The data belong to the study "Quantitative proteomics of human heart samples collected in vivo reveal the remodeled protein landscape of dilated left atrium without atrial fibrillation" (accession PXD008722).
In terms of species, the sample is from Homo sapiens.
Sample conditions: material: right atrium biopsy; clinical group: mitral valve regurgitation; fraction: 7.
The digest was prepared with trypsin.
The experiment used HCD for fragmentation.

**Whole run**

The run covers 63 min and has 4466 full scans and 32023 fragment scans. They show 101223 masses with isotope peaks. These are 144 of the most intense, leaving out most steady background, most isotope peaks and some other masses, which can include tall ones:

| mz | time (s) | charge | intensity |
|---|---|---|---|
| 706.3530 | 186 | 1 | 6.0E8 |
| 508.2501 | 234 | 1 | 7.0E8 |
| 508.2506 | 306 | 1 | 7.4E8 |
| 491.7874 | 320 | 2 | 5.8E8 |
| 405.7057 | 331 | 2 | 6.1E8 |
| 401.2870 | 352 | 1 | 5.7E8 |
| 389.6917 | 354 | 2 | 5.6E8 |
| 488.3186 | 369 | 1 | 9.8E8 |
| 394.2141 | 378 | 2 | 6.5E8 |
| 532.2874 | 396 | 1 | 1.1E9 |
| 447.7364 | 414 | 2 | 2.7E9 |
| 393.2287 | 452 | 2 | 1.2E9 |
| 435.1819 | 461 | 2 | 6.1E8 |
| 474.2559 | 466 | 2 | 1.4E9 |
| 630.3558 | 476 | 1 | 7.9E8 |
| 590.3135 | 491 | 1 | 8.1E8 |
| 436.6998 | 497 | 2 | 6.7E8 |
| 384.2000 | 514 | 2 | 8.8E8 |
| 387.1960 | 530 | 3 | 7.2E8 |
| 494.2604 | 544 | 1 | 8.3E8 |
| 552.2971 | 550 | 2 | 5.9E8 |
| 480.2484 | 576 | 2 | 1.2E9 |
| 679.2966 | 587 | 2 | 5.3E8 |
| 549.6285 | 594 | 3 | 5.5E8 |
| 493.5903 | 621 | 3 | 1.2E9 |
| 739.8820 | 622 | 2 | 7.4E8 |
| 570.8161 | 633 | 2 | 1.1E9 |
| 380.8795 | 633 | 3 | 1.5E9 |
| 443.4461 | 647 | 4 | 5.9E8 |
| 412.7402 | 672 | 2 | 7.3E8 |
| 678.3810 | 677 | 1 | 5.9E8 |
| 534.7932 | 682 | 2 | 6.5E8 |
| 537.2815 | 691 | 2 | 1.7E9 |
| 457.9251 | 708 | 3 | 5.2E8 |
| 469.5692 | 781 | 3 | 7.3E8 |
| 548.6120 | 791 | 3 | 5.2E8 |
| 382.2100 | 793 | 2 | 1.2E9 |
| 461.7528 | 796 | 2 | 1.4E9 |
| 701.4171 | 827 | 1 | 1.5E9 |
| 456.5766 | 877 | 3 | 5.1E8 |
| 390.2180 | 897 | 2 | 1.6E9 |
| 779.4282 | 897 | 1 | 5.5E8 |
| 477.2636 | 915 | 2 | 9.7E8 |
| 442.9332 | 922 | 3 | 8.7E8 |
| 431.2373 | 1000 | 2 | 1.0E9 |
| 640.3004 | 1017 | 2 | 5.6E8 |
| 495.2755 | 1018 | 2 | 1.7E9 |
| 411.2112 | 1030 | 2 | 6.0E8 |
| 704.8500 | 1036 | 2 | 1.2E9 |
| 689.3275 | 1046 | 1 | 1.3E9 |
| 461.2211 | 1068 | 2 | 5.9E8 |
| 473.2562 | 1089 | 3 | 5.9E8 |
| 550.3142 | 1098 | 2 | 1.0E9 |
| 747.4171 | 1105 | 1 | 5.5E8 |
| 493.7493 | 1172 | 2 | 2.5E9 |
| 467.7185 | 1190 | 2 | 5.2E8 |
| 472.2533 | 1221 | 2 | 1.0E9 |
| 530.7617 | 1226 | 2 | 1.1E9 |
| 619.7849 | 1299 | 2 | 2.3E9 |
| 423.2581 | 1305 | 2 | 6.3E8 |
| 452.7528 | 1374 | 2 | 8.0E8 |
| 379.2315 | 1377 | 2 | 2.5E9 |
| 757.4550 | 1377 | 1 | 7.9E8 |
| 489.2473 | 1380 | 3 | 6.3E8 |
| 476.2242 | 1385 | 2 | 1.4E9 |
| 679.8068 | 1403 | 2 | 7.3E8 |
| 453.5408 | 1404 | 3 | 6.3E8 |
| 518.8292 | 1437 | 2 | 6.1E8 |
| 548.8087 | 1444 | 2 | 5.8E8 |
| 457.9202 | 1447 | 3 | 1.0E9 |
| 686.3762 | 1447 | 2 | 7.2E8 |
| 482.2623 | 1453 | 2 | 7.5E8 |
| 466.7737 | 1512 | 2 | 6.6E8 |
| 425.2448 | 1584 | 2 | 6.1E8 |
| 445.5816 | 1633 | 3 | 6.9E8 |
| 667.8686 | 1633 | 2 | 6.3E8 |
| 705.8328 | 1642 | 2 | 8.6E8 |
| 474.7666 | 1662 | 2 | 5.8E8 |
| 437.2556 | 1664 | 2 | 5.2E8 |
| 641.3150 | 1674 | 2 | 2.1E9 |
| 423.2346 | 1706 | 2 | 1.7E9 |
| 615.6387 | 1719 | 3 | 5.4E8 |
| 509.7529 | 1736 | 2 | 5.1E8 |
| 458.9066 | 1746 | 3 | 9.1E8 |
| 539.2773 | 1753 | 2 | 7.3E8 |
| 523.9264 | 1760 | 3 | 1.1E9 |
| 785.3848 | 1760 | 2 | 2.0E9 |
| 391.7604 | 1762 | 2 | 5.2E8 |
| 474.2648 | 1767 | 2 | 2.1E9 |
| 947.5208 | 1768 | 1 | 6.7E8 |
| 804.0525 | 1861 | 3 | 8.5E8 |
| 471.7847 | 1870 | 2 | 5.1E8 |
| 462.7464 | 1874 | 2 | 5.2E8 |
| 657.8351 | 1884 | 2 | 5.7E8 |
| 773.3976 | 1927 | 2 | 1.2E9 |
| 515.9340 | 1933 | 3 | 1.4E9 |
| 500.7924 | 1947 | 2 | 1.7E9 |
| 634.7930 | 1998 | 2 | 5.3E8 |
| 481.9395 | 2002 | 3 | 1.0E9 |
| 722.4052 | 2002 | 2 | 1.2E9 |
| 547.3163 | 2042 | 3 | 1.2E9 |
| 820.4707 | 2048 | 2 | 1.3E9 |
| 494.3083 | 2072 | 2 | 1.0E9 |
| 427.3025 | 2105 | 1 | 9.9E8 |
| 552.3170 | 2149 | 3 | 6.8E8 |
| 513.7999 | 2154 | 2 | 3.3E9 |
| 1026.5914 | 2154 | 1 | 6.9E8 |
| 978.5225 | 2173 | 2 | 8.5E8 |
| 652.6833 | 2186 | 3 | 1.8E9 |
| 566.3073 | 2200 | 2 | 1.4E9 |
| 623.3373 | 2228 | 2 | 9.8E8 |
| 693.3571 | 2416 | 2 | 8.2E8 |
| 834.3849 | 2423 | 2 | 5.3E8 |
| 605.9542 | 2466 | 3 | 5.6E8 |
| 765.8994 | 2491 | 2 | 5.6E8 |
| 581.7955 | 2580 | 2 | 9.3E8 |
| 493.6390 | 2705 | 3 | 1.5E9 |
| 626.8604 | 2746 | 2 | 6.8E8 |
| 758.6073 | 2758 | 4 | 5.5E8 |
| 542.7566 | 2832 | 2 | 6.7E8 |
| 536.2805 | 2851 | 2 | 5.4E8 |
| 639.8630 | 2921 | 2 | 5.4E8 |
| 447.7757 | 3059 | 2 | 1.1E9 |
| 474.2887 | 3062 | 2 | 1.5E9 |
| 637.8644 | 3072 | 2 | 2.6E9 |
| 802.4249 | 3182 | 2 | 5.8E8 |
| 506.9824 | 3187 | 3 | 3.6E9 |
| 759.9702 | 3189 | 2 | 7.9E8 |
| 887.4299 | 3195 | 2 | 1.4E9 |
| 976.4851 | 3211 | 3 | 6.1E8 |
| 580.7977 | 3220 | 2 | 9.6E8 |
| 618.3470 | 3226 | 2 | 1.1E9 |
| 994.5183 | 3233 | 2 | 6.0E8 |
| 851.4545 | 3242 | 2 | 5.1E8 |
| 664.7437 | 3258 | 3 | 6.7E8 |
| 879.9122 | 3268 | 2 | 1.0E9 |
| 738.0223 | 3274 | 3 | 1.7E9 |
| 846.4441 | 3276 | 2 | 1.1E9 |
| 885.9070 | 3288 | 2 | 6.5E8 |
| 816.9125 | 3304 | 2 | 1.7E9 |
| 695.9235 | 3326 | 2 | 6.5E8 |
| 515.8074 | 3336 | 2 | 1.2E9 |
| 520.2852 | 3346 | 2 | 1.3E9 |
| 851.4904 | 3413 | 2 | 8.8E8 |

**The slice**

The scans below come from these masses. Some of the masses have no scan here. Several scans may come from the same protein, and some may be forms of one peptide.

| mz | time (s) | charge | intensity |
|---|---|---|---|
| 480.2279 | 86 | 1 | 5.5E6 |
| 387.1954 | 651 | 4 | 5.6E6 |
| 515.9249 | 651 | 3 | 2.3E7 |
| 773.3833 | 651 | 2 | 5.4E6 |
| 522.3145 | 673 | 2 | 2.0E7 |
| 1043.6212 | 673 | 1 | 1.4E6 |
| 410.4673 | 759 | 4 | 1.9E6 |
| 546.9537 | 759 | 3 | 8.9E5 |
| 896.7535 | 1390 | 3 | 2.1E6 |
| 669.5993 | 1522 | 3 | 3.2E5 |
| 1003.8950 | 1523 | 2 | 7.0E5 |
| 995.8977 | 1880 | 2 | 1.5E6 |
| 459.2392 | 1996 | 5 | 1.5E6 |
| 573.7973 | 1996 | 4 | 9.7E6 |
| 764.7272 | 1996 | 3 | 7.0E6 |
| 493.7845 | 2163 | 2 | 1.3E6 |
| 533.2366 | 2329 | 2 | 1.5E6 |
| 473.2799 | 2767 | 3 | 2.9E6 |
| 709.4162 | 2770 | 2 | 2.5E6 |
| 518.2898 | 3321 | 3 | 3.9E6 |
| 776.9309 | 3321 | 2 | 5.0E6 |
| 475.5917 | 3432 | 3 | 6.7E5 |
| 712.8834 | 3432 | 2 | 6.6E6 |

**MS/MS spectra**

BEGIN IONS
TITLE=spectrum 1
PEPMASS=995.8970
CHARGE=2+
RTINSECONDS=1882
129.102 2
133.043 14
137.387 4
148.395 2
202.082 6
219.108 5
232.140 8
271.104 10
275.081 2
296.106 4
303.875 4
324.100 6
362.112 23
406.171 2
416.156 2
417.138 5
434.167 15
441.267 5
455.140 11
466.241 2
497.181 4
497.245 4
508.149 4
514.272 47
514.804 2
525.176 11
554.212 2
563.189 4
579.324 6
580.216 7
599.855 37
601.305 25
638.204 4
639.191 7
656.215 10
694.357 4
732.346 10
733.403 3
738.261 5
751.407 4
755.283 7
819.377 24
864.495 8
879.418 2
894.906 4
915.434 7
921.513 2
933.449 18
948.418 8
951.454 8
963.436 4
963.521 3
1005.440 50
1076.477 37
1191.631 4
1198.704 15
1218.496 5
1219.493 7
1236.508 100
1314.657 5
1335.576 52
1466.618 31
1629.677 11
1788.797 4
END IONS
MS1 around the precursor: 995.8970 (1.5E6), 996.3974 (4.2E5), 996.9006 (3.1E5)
Best hit: SNC(+57.02)YMVC(+57.02)AGESMSPGQGR
Match probability: 99%
Other contenders: none
From: Ryanodine receptor 2 (RYR2, Q92736)
Peaks accounted for: 232.140 -> y2, 514.272 -> y5, 601.305 -> y6, 732.346 -> y7, 819.377 -> y8, 948.418 -> y9, 1005.440 -> y10, 1076.477 -> y11, 1236.508 -> y12, 1335.576 -> y13, 1466.618 -> y14, 1629.677 -> y15, 202.082 -> b2, 362.112 -> b3, 525.176 -> b4, 656.215 -> b5, 755.283 -> b6, 497.245 -> y5-NH3, 1218.496 -> y12-H2O, 508.149 -> b4-NH3, 638.204 -> b5-H2O, 639.191 -> b5-NH3, 738.261 -> b6-NH3, 497.181 -> a4, 275.081 -> int(NC(+57.02)), 296.106 -> int(C(+57.02)Y-CO), 324.100 -> int(C(+57.02)Y), 455.140 -> int(C(+57.02)YM), 554.212 -> int(C(+57.02)YMV), 133.043 -> imm(C(cam)), 1219.493 -> y12-H2O 13C

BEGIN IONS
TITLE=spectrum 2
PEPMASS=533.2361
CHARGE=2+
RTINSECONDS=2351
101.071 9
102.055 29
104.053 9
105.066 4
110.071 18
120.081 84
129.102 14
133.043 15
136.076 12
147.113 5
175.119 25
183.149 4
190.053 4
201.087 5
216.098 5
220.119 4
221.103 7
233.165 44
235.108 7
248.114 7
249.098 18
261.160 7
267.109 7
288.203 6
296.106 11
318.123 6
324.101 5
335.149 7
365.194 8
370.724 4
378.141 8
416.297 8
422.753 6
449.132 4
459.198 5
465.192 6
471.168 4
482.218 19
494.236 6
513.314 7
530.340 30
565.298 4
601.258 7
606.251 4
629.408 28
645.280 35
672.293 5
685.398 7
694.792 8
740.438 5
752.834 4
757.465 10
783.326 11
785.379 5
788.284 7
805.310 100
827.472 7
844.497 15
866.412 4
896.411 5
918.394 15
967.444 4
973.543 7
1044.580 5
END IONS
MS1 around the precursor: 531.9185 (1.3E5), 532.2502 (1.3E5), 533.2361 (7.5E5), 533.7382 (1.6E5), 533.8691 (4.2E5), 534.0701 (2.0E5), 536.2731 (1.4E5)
Best hit: FLC(+57.02)YFC(+57.02)R
Match probability: 99%
Other contenders: none
From: Ryanodine receptor 2 (RYR2, Q92736) (or a close relative)
Peaks accounted for: 175.119 -> y1, 335.149 -> y2, 482.218 -> y3, 645.280 -> y4, 805.310 -> y5, 918.394 -> y6, 261.160 -> b2, 318.123 -> y2-NH3, 465.192 -> y3-NH3, 788.284 -> y5-NH3, 233.165 -> a2, 296.106 -> int(C(+57.02)Y-CO), 324.101 -> int(C(+57.02)Y), 471.168 -> int(C(+57.02)YF), 120.081 -> imm(F), 133.043 -> imm(C(cam)), 136.076 -> imm(Y)

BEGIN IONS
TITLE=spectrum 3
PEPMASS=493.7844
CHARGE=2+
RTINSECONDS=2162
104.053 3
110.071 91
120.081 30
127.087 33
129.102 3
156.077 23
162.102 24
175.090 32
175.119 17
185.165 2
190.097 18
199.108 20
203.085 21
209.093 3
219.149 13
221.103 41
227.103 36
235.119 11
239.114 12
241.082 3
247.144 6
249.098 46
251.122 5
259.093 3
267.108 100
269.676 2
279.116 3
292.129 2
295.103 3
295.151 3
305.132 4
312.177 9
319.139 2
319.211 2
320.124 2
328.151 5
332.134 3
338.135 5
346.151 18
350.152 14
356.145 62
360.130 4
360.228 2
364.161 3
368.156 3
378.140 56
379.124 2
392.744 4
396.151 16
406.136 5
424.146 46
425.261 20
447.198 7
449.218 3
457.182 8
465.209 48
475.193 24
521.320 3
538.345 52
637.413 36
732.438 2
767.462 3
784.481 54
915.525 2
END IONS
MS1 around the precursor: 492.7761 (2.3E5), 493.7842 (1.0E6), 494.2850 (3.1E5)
Best hit: AMFVLLHR
Match probability: 99%
Other contenders: none
From: Ryanodine receptor 2 (RYR2, Q92736)
Peaks accounted for: 175.119 -> y1, 312.177 -> y2, 425.261 -> y3, 538.345 -> y4, 269.676 -> y4++, 637.413 -> y5, 319.211 -> y5++, 784.481 -> y6, 392.744 -> y6++, 915.525 -> y7, 203.085 -> b2, 350.152 -> b3, 449.218 -> b4, 295.151 -> y2-NH3, 521.320 -> y4-NH3, 767.462 -> y6-NH3, 175.090 -> a2, 360.228 -> int(FVL), 104.053 -> imm(M), 110.071 -> imm(H), 120.081 -> imm(F)

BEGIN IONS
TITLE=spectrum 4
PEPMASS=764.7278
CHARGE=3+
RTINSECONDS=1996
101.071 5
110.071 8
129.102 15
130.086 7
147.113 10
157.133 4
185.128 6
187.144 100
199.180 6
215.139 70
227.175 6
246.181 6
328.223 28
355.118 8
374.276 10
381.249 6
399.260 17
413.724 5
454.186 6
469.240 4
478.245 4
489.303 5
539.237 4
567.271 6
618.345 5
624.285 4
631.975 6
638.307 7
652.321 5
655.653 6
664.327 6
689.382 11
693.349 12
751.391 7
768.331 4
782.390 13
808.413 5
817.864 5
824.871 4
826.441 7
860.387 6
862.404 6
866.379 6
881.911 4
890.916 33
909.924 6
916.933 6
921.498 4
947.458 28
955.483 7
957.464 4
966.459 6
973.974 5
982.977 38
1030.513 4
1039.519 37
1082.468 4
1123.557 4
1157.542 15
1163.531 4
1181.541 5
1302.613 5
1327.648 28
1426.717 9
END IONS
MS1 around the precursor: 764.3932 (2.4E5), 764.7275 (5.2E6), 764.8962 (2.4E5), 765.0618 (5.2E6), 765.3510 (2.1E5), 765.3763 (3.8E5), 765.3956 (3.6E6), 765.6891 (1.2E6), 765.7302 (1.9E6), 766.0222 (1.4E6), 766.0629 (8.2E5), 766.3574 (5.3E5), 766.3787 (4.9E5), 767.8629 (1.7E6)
Best hit: TLLALGC(+57.02)HVGISDEHAEDKVK
Match probability: 99%
Other contenders: none
From: Ryanodine receptor 2 (RYR2, Q92736)
Peaks accounted for: 147.113 -> y1, 246.181 -> y2, 374.276 -> y3, 489.303 -> y4, 618.345 -> y5, 689.382 -> y6, 826.441 -> y7, 413.724 -> y7++, 955.483 -> y8, 478.245 -> y8++, 1157.542 -> y10, 1327.648 -> y12, 664.327 -> y12++, 1426.717 -> y13, 782.390 -> y14++, 862.404 -> y15++, 890.916 -> y16++, 947.458 -> y17++, 982.977 -> y18++, 655.653 -> y18+++, 1039.519 -> y19++, 693.349 -> y19+++, 215.139 -> b2, 328.223 -> b3, 399.260 -> b4, 129.102 -> y1-H2O, 130.086 -> y1-NH3, 469.240 -> y8-H2O++, 881.911 -> y16-H2O++, 973.974 -> y18-H2O++, 1030.513 -> y19-H2O++, 381.249 -> b4-H2O, 187.144 -> a2, 157.133 -> int(LA-CO), 185.128 -> int(LA), 199.180 -> int(LL-CO), 227.175 -> int(LL), 355.118 -> int(GC(+57.02)H), 454.186 -> int(GC(+57.02)HV), 110.071 -> imm(H)

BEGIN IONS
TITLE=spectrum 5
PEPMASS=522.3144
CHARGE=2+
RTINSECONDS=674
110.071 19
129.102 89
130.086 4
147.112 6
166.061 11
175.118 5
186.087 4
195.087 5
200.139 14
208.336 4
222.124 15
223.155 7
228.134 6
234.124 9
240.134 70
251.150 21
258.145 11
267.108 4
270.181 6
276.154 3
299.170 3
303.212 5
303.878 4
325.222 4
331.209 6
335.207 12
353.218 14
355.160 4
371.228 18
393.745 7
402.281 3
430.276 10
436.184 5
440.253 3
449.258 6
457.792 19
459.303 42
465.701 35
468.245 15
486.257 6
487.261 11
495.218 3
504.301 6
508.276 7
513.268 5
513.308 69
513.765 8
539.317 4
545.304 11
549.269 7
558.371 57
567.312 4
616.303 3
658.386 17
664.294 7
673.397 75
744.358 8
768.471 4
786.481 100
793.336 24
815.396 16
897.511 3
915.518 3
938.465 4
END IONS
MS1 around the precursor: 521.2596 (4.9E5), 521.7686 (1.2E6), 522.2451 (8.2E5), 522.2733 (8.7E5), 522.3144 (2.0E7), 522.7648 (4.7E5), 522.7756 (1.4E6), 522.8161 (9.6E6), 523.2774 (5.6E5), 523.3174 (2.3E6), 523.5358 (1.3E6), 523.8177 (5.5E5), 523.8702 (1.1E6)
Best hit: EKLDVGVRK
Match probability: 99%
Other contenders: none
From: Ryanodine receptor 2 (RYR2, Q92736)
Peaks accounted for: 147.112 -> y1, 303.212 -> y2, 402.281 -> y3, 459.303 -> y4, 558.371 -> y5, 673.397 -> y6, 786.481 -> y7, 393.745 -> y7++, 457.792 -> y8++, 258.145 -> b2, 371.228 -> b3, 486.257 -> b4, 897.511 -> b8, 449.258 -> b8++, 129.102 -> y1-H2O, 130.086 -> y1-NH3, 768.471 -> y7-H2O, 240.134 -> b2-H2O, 353.218 -> b3-H2O, 468.245 -> b4-H2O, 567.312 -> b5-H2O, 440.253 -> b8-H2O++, 513.308 -> precursor-H2O++
Likely also present: LHEDLC(+57.02)EK (2+, m/z 522.25): 251.150 -> b2, 276.154 -> y2, 436.184 -> y3, 495.218 -> b4, 549.269 -> y4, 664.294 -> y5, 793.336 -> y6

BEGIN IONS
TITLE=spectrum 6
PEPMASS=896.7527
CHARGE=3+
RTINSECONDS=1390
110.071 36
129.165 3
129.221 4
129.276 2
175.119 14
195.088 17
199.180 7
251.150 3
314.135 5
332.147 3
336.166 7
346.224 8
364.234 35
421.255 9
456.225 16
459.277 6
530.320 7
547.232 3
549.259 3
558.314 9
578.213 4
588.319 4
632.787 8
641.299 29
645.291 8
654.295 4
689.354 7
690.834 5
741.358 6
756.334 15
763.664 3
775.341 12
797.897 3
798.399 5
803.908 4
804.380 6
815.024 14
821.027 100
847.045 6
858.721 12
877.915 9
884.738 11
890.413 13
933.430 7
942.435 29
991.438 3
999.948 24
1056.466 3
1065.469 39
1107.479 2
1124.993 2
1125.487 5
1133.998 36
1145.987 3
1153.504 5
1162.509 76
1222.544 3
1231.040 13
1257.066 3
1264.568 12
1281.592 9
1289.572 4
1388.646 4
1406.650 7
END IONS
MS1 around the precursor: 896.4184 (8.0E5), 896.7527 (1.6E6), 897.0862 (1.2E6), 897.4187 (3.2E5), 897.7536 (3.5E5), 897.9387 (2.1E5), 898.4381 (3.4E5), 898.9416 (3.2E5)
Best hit: LLHGHMDEC(+57.02)LTVPSGEHGEEQRR with an M+1 precursor
Match probability: 99%
Other contenders: none
From: Ryanodine receptor 2 (RYR2, Q92736)
Peaks accounted for: 175.119 -> y1, 459.277 -> y3, 588.319 -> y4, 456.225 -> y7++, 549.259 -> y9++, 1281.592 -> y11, 641.299 -> y11++, 690.834 -> y12++, 741.358 -> y13++, 797.897 -> y14++, 877.915 -> y15++, 942.435 -> y16++, 999.948 -> y17++, 1065.469 -> y18++, 1133.998 -> y19++, 1162.509 -> y20++, 775.341 -> y20+++, 1231.040 -> y21++, 821.027 -> y21+++, 858.721 -> y22+++, 364.234 -> b3, 421.255 -> b4, 558.314 -> b5, 689.354 -> b6, 804.380 -> b7, 933.430 -> b8, 547.232 -> b9++, 654.295 -> b11++, 1406.650 -> b12, 1257.066 -> b22++, 1264.568 -> y11-NH3, 632.787 -> y11-NH3++, 991.438 -> y17-NH3++, 1056.466 -> y18-H2O++, 1124.993 -> y19-H2O++, 1125.487 -> y19-NH3++, 1153.504 -> y20-H2O++, 346.224 -> b3-H2O, 1289.572 -> b11-H2O, 645.291 -> b11-H2O++, 1388.646 -> b12-H2O, 199.180 -> a2, 530.320 -> a5, 890.413 -> precursor-H2O+++, 195.088 -> int(HG), 251.150 -> int(LH), 332.147 -> int(HGH), 110.071 -> imm(H), 798.399 -> y14++ 13C

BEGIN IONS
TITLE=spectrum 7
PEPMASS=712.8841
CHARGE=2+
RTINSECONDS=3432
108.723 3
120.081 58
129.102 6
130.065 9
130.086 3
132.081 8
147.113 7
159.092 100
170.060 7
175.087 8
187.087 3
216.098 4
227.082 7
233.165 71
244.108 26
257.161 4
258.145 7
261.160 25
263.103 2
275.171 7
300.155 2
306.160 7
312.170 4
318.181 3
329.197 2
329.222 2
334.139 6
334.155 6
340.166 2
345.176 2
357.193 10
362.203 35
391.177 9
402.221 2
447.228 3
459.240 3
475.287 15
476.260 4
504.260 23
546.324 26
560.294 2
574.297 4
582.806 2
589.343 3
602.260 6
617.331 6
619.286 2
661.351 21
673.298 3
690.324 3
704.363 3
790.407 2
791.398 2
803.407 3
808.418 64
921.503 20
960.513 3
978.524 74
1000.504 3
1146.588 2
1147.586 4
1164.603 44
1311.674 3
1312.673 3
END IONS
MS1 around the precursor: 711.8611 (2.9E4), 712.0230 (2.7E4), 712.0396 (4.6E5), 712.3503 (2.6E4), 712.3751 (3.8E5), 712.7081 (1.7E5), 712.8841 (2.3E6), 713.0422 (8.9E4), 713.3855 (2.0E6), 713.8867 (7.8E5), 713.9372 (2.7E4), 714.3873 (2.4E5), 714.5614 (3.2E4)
Best hit: LFWGIFDALSQK
Match probability: 99%
Other contenders: none
From: Ryanodine receptor 2 (RYR2, Q92736)
Peaks accounted for: 147.113 -> y1, 275.171 -> y2, 362.203 -> y3, 475.287 -> y4, 546.324 -> y5, 661.351 -> y6, 808.418 -> y7, 921.503 -> y8, 978.524 -> y9, 1164.603 -> y10, 582.806 -> y10++, 1311.674 -> y11, 261.160 -> b2, 504.260 -> b4, 129.102 -> y1-H2O, 130.086 -> y1-NH3, 257.161 -> y2-H2O, 258.145 -> y2-NH3, 345.176 -> y3-NH3, 790.407 -> y7-H2O, 791.398 -> y7-NH3, 960.513 -> y9-H2O, 1146.588 -> y10-H2O, 1147.586 -> y10-NH3, 574.297 -> y10-NH3++, 233.165 -> a2, 704.363 -> precursor-NH3++, 216.098 -> int(SQ), 244.108 -> int(WG), 263.103 -> int(FD), 300.155 -> int(DAL), 306.160 -> int(FW-CO), 318.181 -> int(GIF), 334.139 -> int(FDA), 334.155 -> int(FW), 357.193 -> int(WGI), 391.177 -> int(FWG), 120.081 -> imm(F), 159.092 -> imm(W), 1312.673 -> y11 13C

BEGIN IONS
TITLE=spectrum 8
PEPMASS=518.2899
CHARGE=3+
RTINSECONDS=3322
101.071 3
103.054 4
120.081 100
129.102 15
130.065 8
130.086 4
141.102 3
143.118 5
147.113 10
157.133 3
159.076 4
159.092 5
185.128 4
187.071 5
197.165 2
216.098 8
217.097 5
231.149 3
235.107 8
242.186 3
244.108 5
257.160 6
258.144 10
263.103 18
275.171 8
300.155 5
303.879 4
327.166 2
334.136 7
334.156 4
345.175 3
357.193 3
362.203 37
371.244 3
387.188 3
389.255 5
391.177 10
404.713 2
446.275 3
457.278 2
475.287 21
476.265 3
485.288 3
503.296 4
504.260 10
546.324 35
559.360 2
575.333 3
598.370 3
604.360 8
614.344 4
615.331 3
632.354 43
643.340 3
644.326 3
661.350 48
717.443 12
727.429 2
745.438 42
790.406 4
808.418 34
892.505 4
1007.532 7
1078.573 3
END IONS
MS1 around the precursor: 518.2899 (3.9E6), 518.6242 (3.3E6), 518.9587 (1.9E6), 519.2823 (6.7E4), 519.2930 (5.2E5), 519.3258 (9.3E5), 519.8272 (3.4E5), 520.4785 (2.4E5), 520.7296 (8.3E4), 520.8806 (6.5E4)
Compared with scan 7, the neutral mass is about 128.09 Da heavier. Recurring here: that scan's y1, y2, y3, y4, y5, y6 and y7. Moved by the same mass: that scan's b2 to 389.255 (b3 here), b4 to 632.354 (b5 here).
Best hit: KLFWGIFDALSQK
Match probability: 99%
Other contenders: none
From: Ryanodine receptor 2 (RYR2, Q92736)
Peaks accounted for: 147.113 -> y1, 275.171 -> y2, 362.203 -> y3, 475.287 -> y4, 546.324 -> y5, 661.350 -> y6, 808.418 -> y7, 404.713 -> y7++, 242.186 -> b2, 389.255 -> b3, 575.333 -> b4, 632.354 -> b5, 745.438 -> b6, 892.505 -> b7, 1007.532 -> b8, 1078.573 -> b9, 129.102 -> y1-H2O, 130.086 -> y1-NH3, 257.160 -> y2-H2O, 258.144 -> y2-NH3, 345.175 -> y3-NH3, 457.278 -> y4-H2O, 643.340 -> y6-H2O, 644.326 -> y6-NH3, 790.406 -> y7-H2O, 371.244 -> b3-H2O, 614.344 -> b5-H2O, 615.331 -> b5-NH3, 727.429 -> b6-H2O, 604.360 -> a5, 717.443 -> a6, 157.133 -> int(AL-CO), 159.076 -> int(DA-CO), 185.128 -> int(AL), 187.071 -> int(DA), 216.098 -> int(SQ), 235.107 -> int(FD-CO), 244.108 -> int(WG), 263.103 -> int(FD), 300.155 -> int(DAL), 334.156 -> int(FW), 357.193 -> int(WGI), 387.188 -> int(DALS), 391.177 -> int(FWG), 504.260 -> int(LFWG), 101.071 -> imm(Q), 120.081 -> imm(F), 159.092 -> imm(W)

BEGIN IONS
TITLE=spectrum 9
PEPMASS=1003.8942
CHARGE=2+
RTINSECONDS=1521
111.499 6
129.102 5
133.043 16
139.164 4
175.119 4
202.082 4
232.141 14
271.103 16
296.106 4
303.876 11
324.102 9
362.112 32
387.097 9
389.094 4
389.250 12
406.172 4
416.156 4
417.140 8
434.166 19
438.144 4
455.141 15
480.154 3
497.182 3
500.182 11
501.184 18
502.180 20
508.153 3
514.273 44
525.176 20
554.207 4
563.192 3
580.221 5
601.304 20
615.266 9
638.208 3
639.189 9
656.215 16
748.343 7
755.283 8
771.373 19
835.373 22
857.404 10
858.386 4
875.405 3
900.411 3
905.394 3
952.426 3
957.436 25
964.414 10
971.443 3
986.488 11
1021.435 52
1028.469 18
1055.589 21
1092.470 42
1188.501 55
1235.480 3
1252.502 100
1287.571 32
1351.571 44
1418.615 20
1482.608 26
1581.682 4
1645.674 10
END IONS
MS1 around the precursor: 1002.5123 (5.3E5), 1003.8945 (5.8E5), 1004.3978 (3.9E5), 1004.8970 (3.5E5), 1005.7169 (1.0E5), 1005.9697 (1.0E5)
Against scan 1, this peptide measures about 15.99 Da heavier. The peaks in common include scan 1's b2, b3, b4, b5, b6, y2, y5 and y6. Shifted by that mass: that scan's y7 to 748.343, y8 to 835.373, y9 to 964.414, y10 to 1021.435, y11 to 1092.470.
Best hit: SNC(+57.02)YMVC(+57.02)AGESM(+15.99)SPGQGR
Match probability: 99%
Other contenders: none
From: Ryanodine receptor 2 (RYR2, Q92736)
Peaks accounted for: 175.119 -> y1, 232.141 -> y2, 514.273 -> y5, 601.304 -> y6, 748.343 -> y7, 835.373 -> y8, 964.414 -> y9, 1021.435 -> y10, 1092.470 -> y11, 1252.502 -> y12, 1351.571 -> y13, 1482.608 -> y14, 1645.674 -> y15, 202.082 -> b2, 362.112 -> b3, 525.176 -> b4, 656.215 -> b5, 755.283 -> b6, 771.373 -> y8-CH4SO, 900.411 -> y9-CH4SO, 957.436 -> y10-CH4SO, 1028.469 -> y11-CH4SO, 1188.501 -> y12-CH4SO, 1235.480 -> y12-NH3, 1287.571 -> y13-CH4SO, 1418.615 -> y14-CH4SO, 1581.682 -> y15-CH4SO, 508.153 -> b4-NH3, 638.208 -> b5-H2O, 639.189 -> b5-NH3, 497.182 -> a4, 296.106 -> int(C(+57.02)Y-CO), 324.102 -> int(C(+57.02)Y), 438.144 -> int(NC(+57.02)Y), 455.141 -> int(C(+57.02)YM), 554.207 -> int(C(+57.02)YMV), 133.043 -> imm(C(cam))

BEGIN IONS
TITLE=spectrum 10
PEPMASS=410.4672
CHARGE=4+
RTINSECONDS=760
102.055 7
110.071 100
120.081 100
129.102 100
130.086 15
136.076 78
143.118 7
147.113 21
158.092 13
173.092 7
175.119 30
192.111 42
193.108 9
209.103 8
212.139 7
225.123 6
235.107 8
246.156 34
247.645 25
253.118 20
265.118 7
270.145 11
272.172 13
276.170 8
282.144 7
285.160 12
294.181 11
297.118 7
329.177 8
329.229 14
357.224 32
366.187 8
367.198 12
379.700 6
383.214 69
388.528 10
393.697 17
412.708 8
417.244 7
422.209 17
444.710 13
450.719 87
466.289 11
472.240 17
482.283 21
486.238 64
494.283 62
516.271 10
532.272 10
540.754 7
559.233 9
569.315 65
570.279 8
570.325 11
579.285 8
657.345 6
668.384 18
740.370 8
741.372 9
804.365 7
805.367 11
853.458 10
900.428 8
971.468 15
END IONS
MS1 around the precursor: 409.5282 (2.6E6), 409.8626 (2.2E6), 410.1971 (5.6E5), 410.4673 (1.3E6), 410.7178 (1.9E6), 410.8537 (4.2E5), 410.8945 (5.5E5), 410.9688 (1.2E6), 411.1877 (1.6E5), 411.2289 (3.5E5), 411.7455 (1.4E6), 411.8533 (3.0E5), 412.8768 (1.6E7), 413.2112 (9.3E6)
Best hit: RTVHYEGGAVSVHAR
Match probability: 99%
Other contenders: none
From: Ryanodine receptor 2 (RYR2, Q92736)
Peaks accounted for: 175.119 -> y1, 246.156 -> y2, 383.214 -> y3, 192.111 -> y3++, 482.283 -> y4, 569.315 -> y5, 285.160 -> y5++, 668.384 -> y6, 853.458 -> y9, 357.224 -> b3, 494.283 -> b4, 247.645 -> b4++, 657.345 -> b5, 329.177 -> b5++, 393.697 -> b6++, 422.209 -> b7++, 900.428 -> b8, 450.719 -> b8++, 971.468 -> b9, 486.238 -> b9++, 579.285 -> b11++, 158.092 -> y1-NH3, 366.187 -> y3-NH3, 570.279 -> b11-H2O++, 329.229 -> a3, 466.289 -> a4, 209.103 -> int(HA), 102.055 -> imm(E), 110.071 -> imm(H), 136.076 -> imm(Y)

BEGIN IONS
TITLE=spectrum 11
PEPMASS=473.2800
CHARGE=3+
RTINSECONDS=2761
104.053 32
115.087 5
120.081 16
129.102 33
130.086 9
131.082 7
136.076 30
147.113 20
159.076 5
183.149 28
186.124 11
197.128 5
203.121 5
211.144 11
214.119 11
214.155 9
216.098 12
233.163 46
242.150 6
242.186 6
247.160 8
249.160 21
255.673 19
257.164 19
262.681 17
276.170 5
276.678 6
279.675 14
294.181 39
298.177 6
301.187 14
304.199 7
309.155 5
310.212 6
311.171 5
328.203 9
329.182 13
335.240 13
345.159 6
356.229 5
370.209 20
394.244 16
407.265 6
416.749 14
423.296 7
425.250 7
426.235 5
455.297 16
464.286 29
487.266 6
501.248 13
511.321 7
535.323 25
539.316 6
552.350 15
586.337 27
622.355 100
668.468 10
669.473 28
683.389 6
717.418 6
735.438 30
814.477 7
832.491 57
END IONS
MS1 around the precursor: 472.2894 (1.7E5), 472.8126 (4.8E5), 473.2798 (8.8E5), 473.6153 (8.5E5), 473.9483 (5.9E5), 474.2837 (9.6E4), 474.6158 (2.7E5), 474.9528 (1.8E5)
Best hit: IKNVMPLSAGLFK
Match probability: 99%
Other contenders: none
From: Ryanodine receptor 2 (RYR2, Q92736)
Peaks accounted for: 147.113 -> y1, 294.181 -> y2, 407.265 -> y3, 464.286 -> y4, 535.323 -> y5, 622.355 -> y6, 735.438 -> y7, 832.491 -> y8, 416.749 -> y8++, 242.186 -> b2, 356.229 -> b3, 455.297 -> b4, 586.337 -> b5, 683.389 -> b6, 129.102 -> y1-H2O, 130.086 -> y1-NH3, 276.170 -> y2-H2O, 814.477 -> y8-H2O, 131.082 -> int(SA-CO), 159.076 -> int(SA), 183.149 -> int(PL-CO), 186.124 -> int(NV-CO), 211.144 -> int(PL), 214.119 -> int(NV), 216.098 -> int(SAG), 242.150 -> int(AGL), 298.177 -> int(PLS), 329.182 -> int(LSAG), 345.159 -> int(NVM), 426.235 -> int(PLSAG), 539.316 -> int(PLSAGL), 104.053 -> imm(M), 120.081 -> imm(F)

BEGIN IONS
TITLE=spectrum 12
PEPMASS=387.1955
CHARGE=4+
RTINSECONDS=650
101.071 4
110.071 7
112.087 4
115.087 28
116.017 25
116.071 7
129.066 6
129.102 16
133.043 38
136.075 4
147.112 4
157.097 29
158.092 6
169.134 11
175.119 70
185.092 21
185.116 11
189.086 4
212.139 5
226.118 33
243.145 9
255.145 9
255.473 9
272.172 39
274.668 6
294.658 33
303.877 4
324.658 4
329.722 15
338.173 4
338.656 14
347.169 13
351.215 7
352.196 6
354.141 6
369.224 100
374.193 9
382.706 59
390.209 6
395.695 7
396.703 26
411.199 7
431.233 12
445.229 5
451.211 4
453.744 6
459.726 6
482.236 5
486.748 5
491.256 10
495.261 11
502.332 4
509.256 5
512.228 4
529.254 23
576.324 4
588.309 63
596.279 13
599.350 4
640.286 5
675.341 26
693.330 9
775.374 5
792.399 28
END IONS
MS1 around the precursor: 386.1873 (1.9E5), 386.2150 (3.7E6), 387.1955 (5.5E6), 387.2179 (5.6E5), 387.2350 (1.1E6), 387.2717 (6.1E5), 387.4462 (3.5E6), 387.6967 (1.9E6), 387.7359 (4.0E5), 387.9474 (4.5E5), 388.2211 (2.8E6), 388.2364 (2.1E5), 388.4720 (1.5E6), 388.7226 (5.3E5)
Best hit: SEHKNPVPQC(+57.02)PPR
Match probability: 99%
Other contenders: none
From: Ryanodine receptor 2 (RYR2, Q92736)
Peaks accounted for: 175.119 -> y1, 272.172 -> y2, 369.224 -> y3, 185.116 -> y3++, 529.254 -> y4, 354.141 -> b3, 482.236 -> b4, 596.279 -> b5, 693.330 -> b6, 347.169 -> b6++, 792.399 -> b7, 396.703 -> b7++, 445.229 -> b8++, 509.256 -> b9++, 158.092 -> y1-NH3, 255.145 -> y2-NH3, 351.215 -> y3-H2O, 352.196 -> y3-NH3, 512.228 -> y4-NH3, 640.286 -> y5-NH3, 338.656 -> b6-NH3++, 775.374 -> b7-NH3, 189.086 -> a2, 226.118 -> int(PQ), 243.145 -> int(KN), 101.071 -> imm(Q), 110.071 -> imm(H), 112.087 -> imm(R-NH3), 133.043 -> imm(C(cam))

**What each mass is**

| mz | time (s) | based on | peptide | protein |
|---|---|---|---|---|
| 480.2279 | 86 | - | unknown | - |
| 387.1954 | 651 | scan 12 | SEHKNPVPQC(+57.02)PPR | RYR2 |
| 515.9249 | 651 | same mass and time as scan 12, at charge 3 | SEHKNPVPQC(+57.02)PPR | RYR2 |
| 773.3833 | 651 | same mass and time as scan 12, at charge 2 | SEHKNPVPQC(+57.02)PPR | RYR2 |
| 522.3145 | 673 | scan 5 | EKLDVGVRK | RYR2 |
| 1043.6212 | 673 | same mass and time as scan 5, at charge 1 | EKLDVGVRK | RYR2 |
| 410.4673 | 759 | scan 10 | RTVHYEGGAVSVHAR | RYR2 |
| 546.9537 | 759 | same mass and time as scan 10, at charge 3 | RTVHYEGGAVSVHAR | RYR2 |
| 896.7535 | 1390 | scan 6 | LLHGHMDEC(+57.02)LTVPSGEHGEEQRR with an M+1 precursor | RYR2 |
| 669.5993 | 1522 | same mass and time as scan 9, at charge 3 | SNC(+57.02)YMVC(+57.02)AGESM(+15.99)SPGQGR | RYR2 |
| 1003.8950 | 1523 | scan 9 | SNC(+57.02)YMVC(+57.02)AGESM(+15.99)SPGQGR | RYR2 |
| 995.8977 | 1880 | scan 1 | SNC(+57.02)YMVC(+57.02)AGESMSPGQGR | RYR2 |
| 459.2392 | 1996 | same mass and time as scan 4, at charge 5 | TLLALGC(+57.02)HVGISDEHAEDKVK | RYR2 |
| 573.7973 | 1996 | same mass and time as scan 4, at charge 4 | TLLALGC(+57.02)HVGISDEHAEDKVK | RYR2 |
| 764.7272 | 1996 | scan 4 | TLLALGC(+57.02)HVGISDEHAEDKVK | RYR2 |
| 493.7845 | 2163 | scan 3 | AMFVLLHR | RYR2 |
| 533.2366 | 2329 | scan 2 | FLC(+57.02)YFC(+57.02)R | RYR2 (or a close relative) |
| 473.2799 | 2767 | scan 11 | IKNVMPLSAGLFK | RYR2 |
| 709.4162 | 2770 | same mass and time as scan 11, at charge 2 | IKNVMPLSAGLFK | RYR2 |
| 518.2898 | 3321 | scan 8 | KLFWGIFDALSQK | RYR2 |
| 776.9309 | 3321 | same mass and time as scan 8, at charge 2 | KLFWGIFDALSQK | RYR2 |
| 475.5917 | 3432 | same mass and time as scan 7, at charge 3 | LFWGIFDALSQK | RYR2 |
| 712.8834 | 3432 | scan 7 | LFWGIFDALSQK | RYR2 |

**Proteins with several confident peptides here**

- Scans 1, 2, 3, 4, 5, 6, 7, 8, 9, 10, 11 and 12: 11 peptides of Ryanodine receptor 2 (RYR2, Q92736). These scans cover residues 236-272, 336-344, 942-962, 1483-1500, 1560-1585, 2083-2090, 2199-2205 and 2643-2655 of its 4967 residues. 1 of the peptides could also come from a close relative.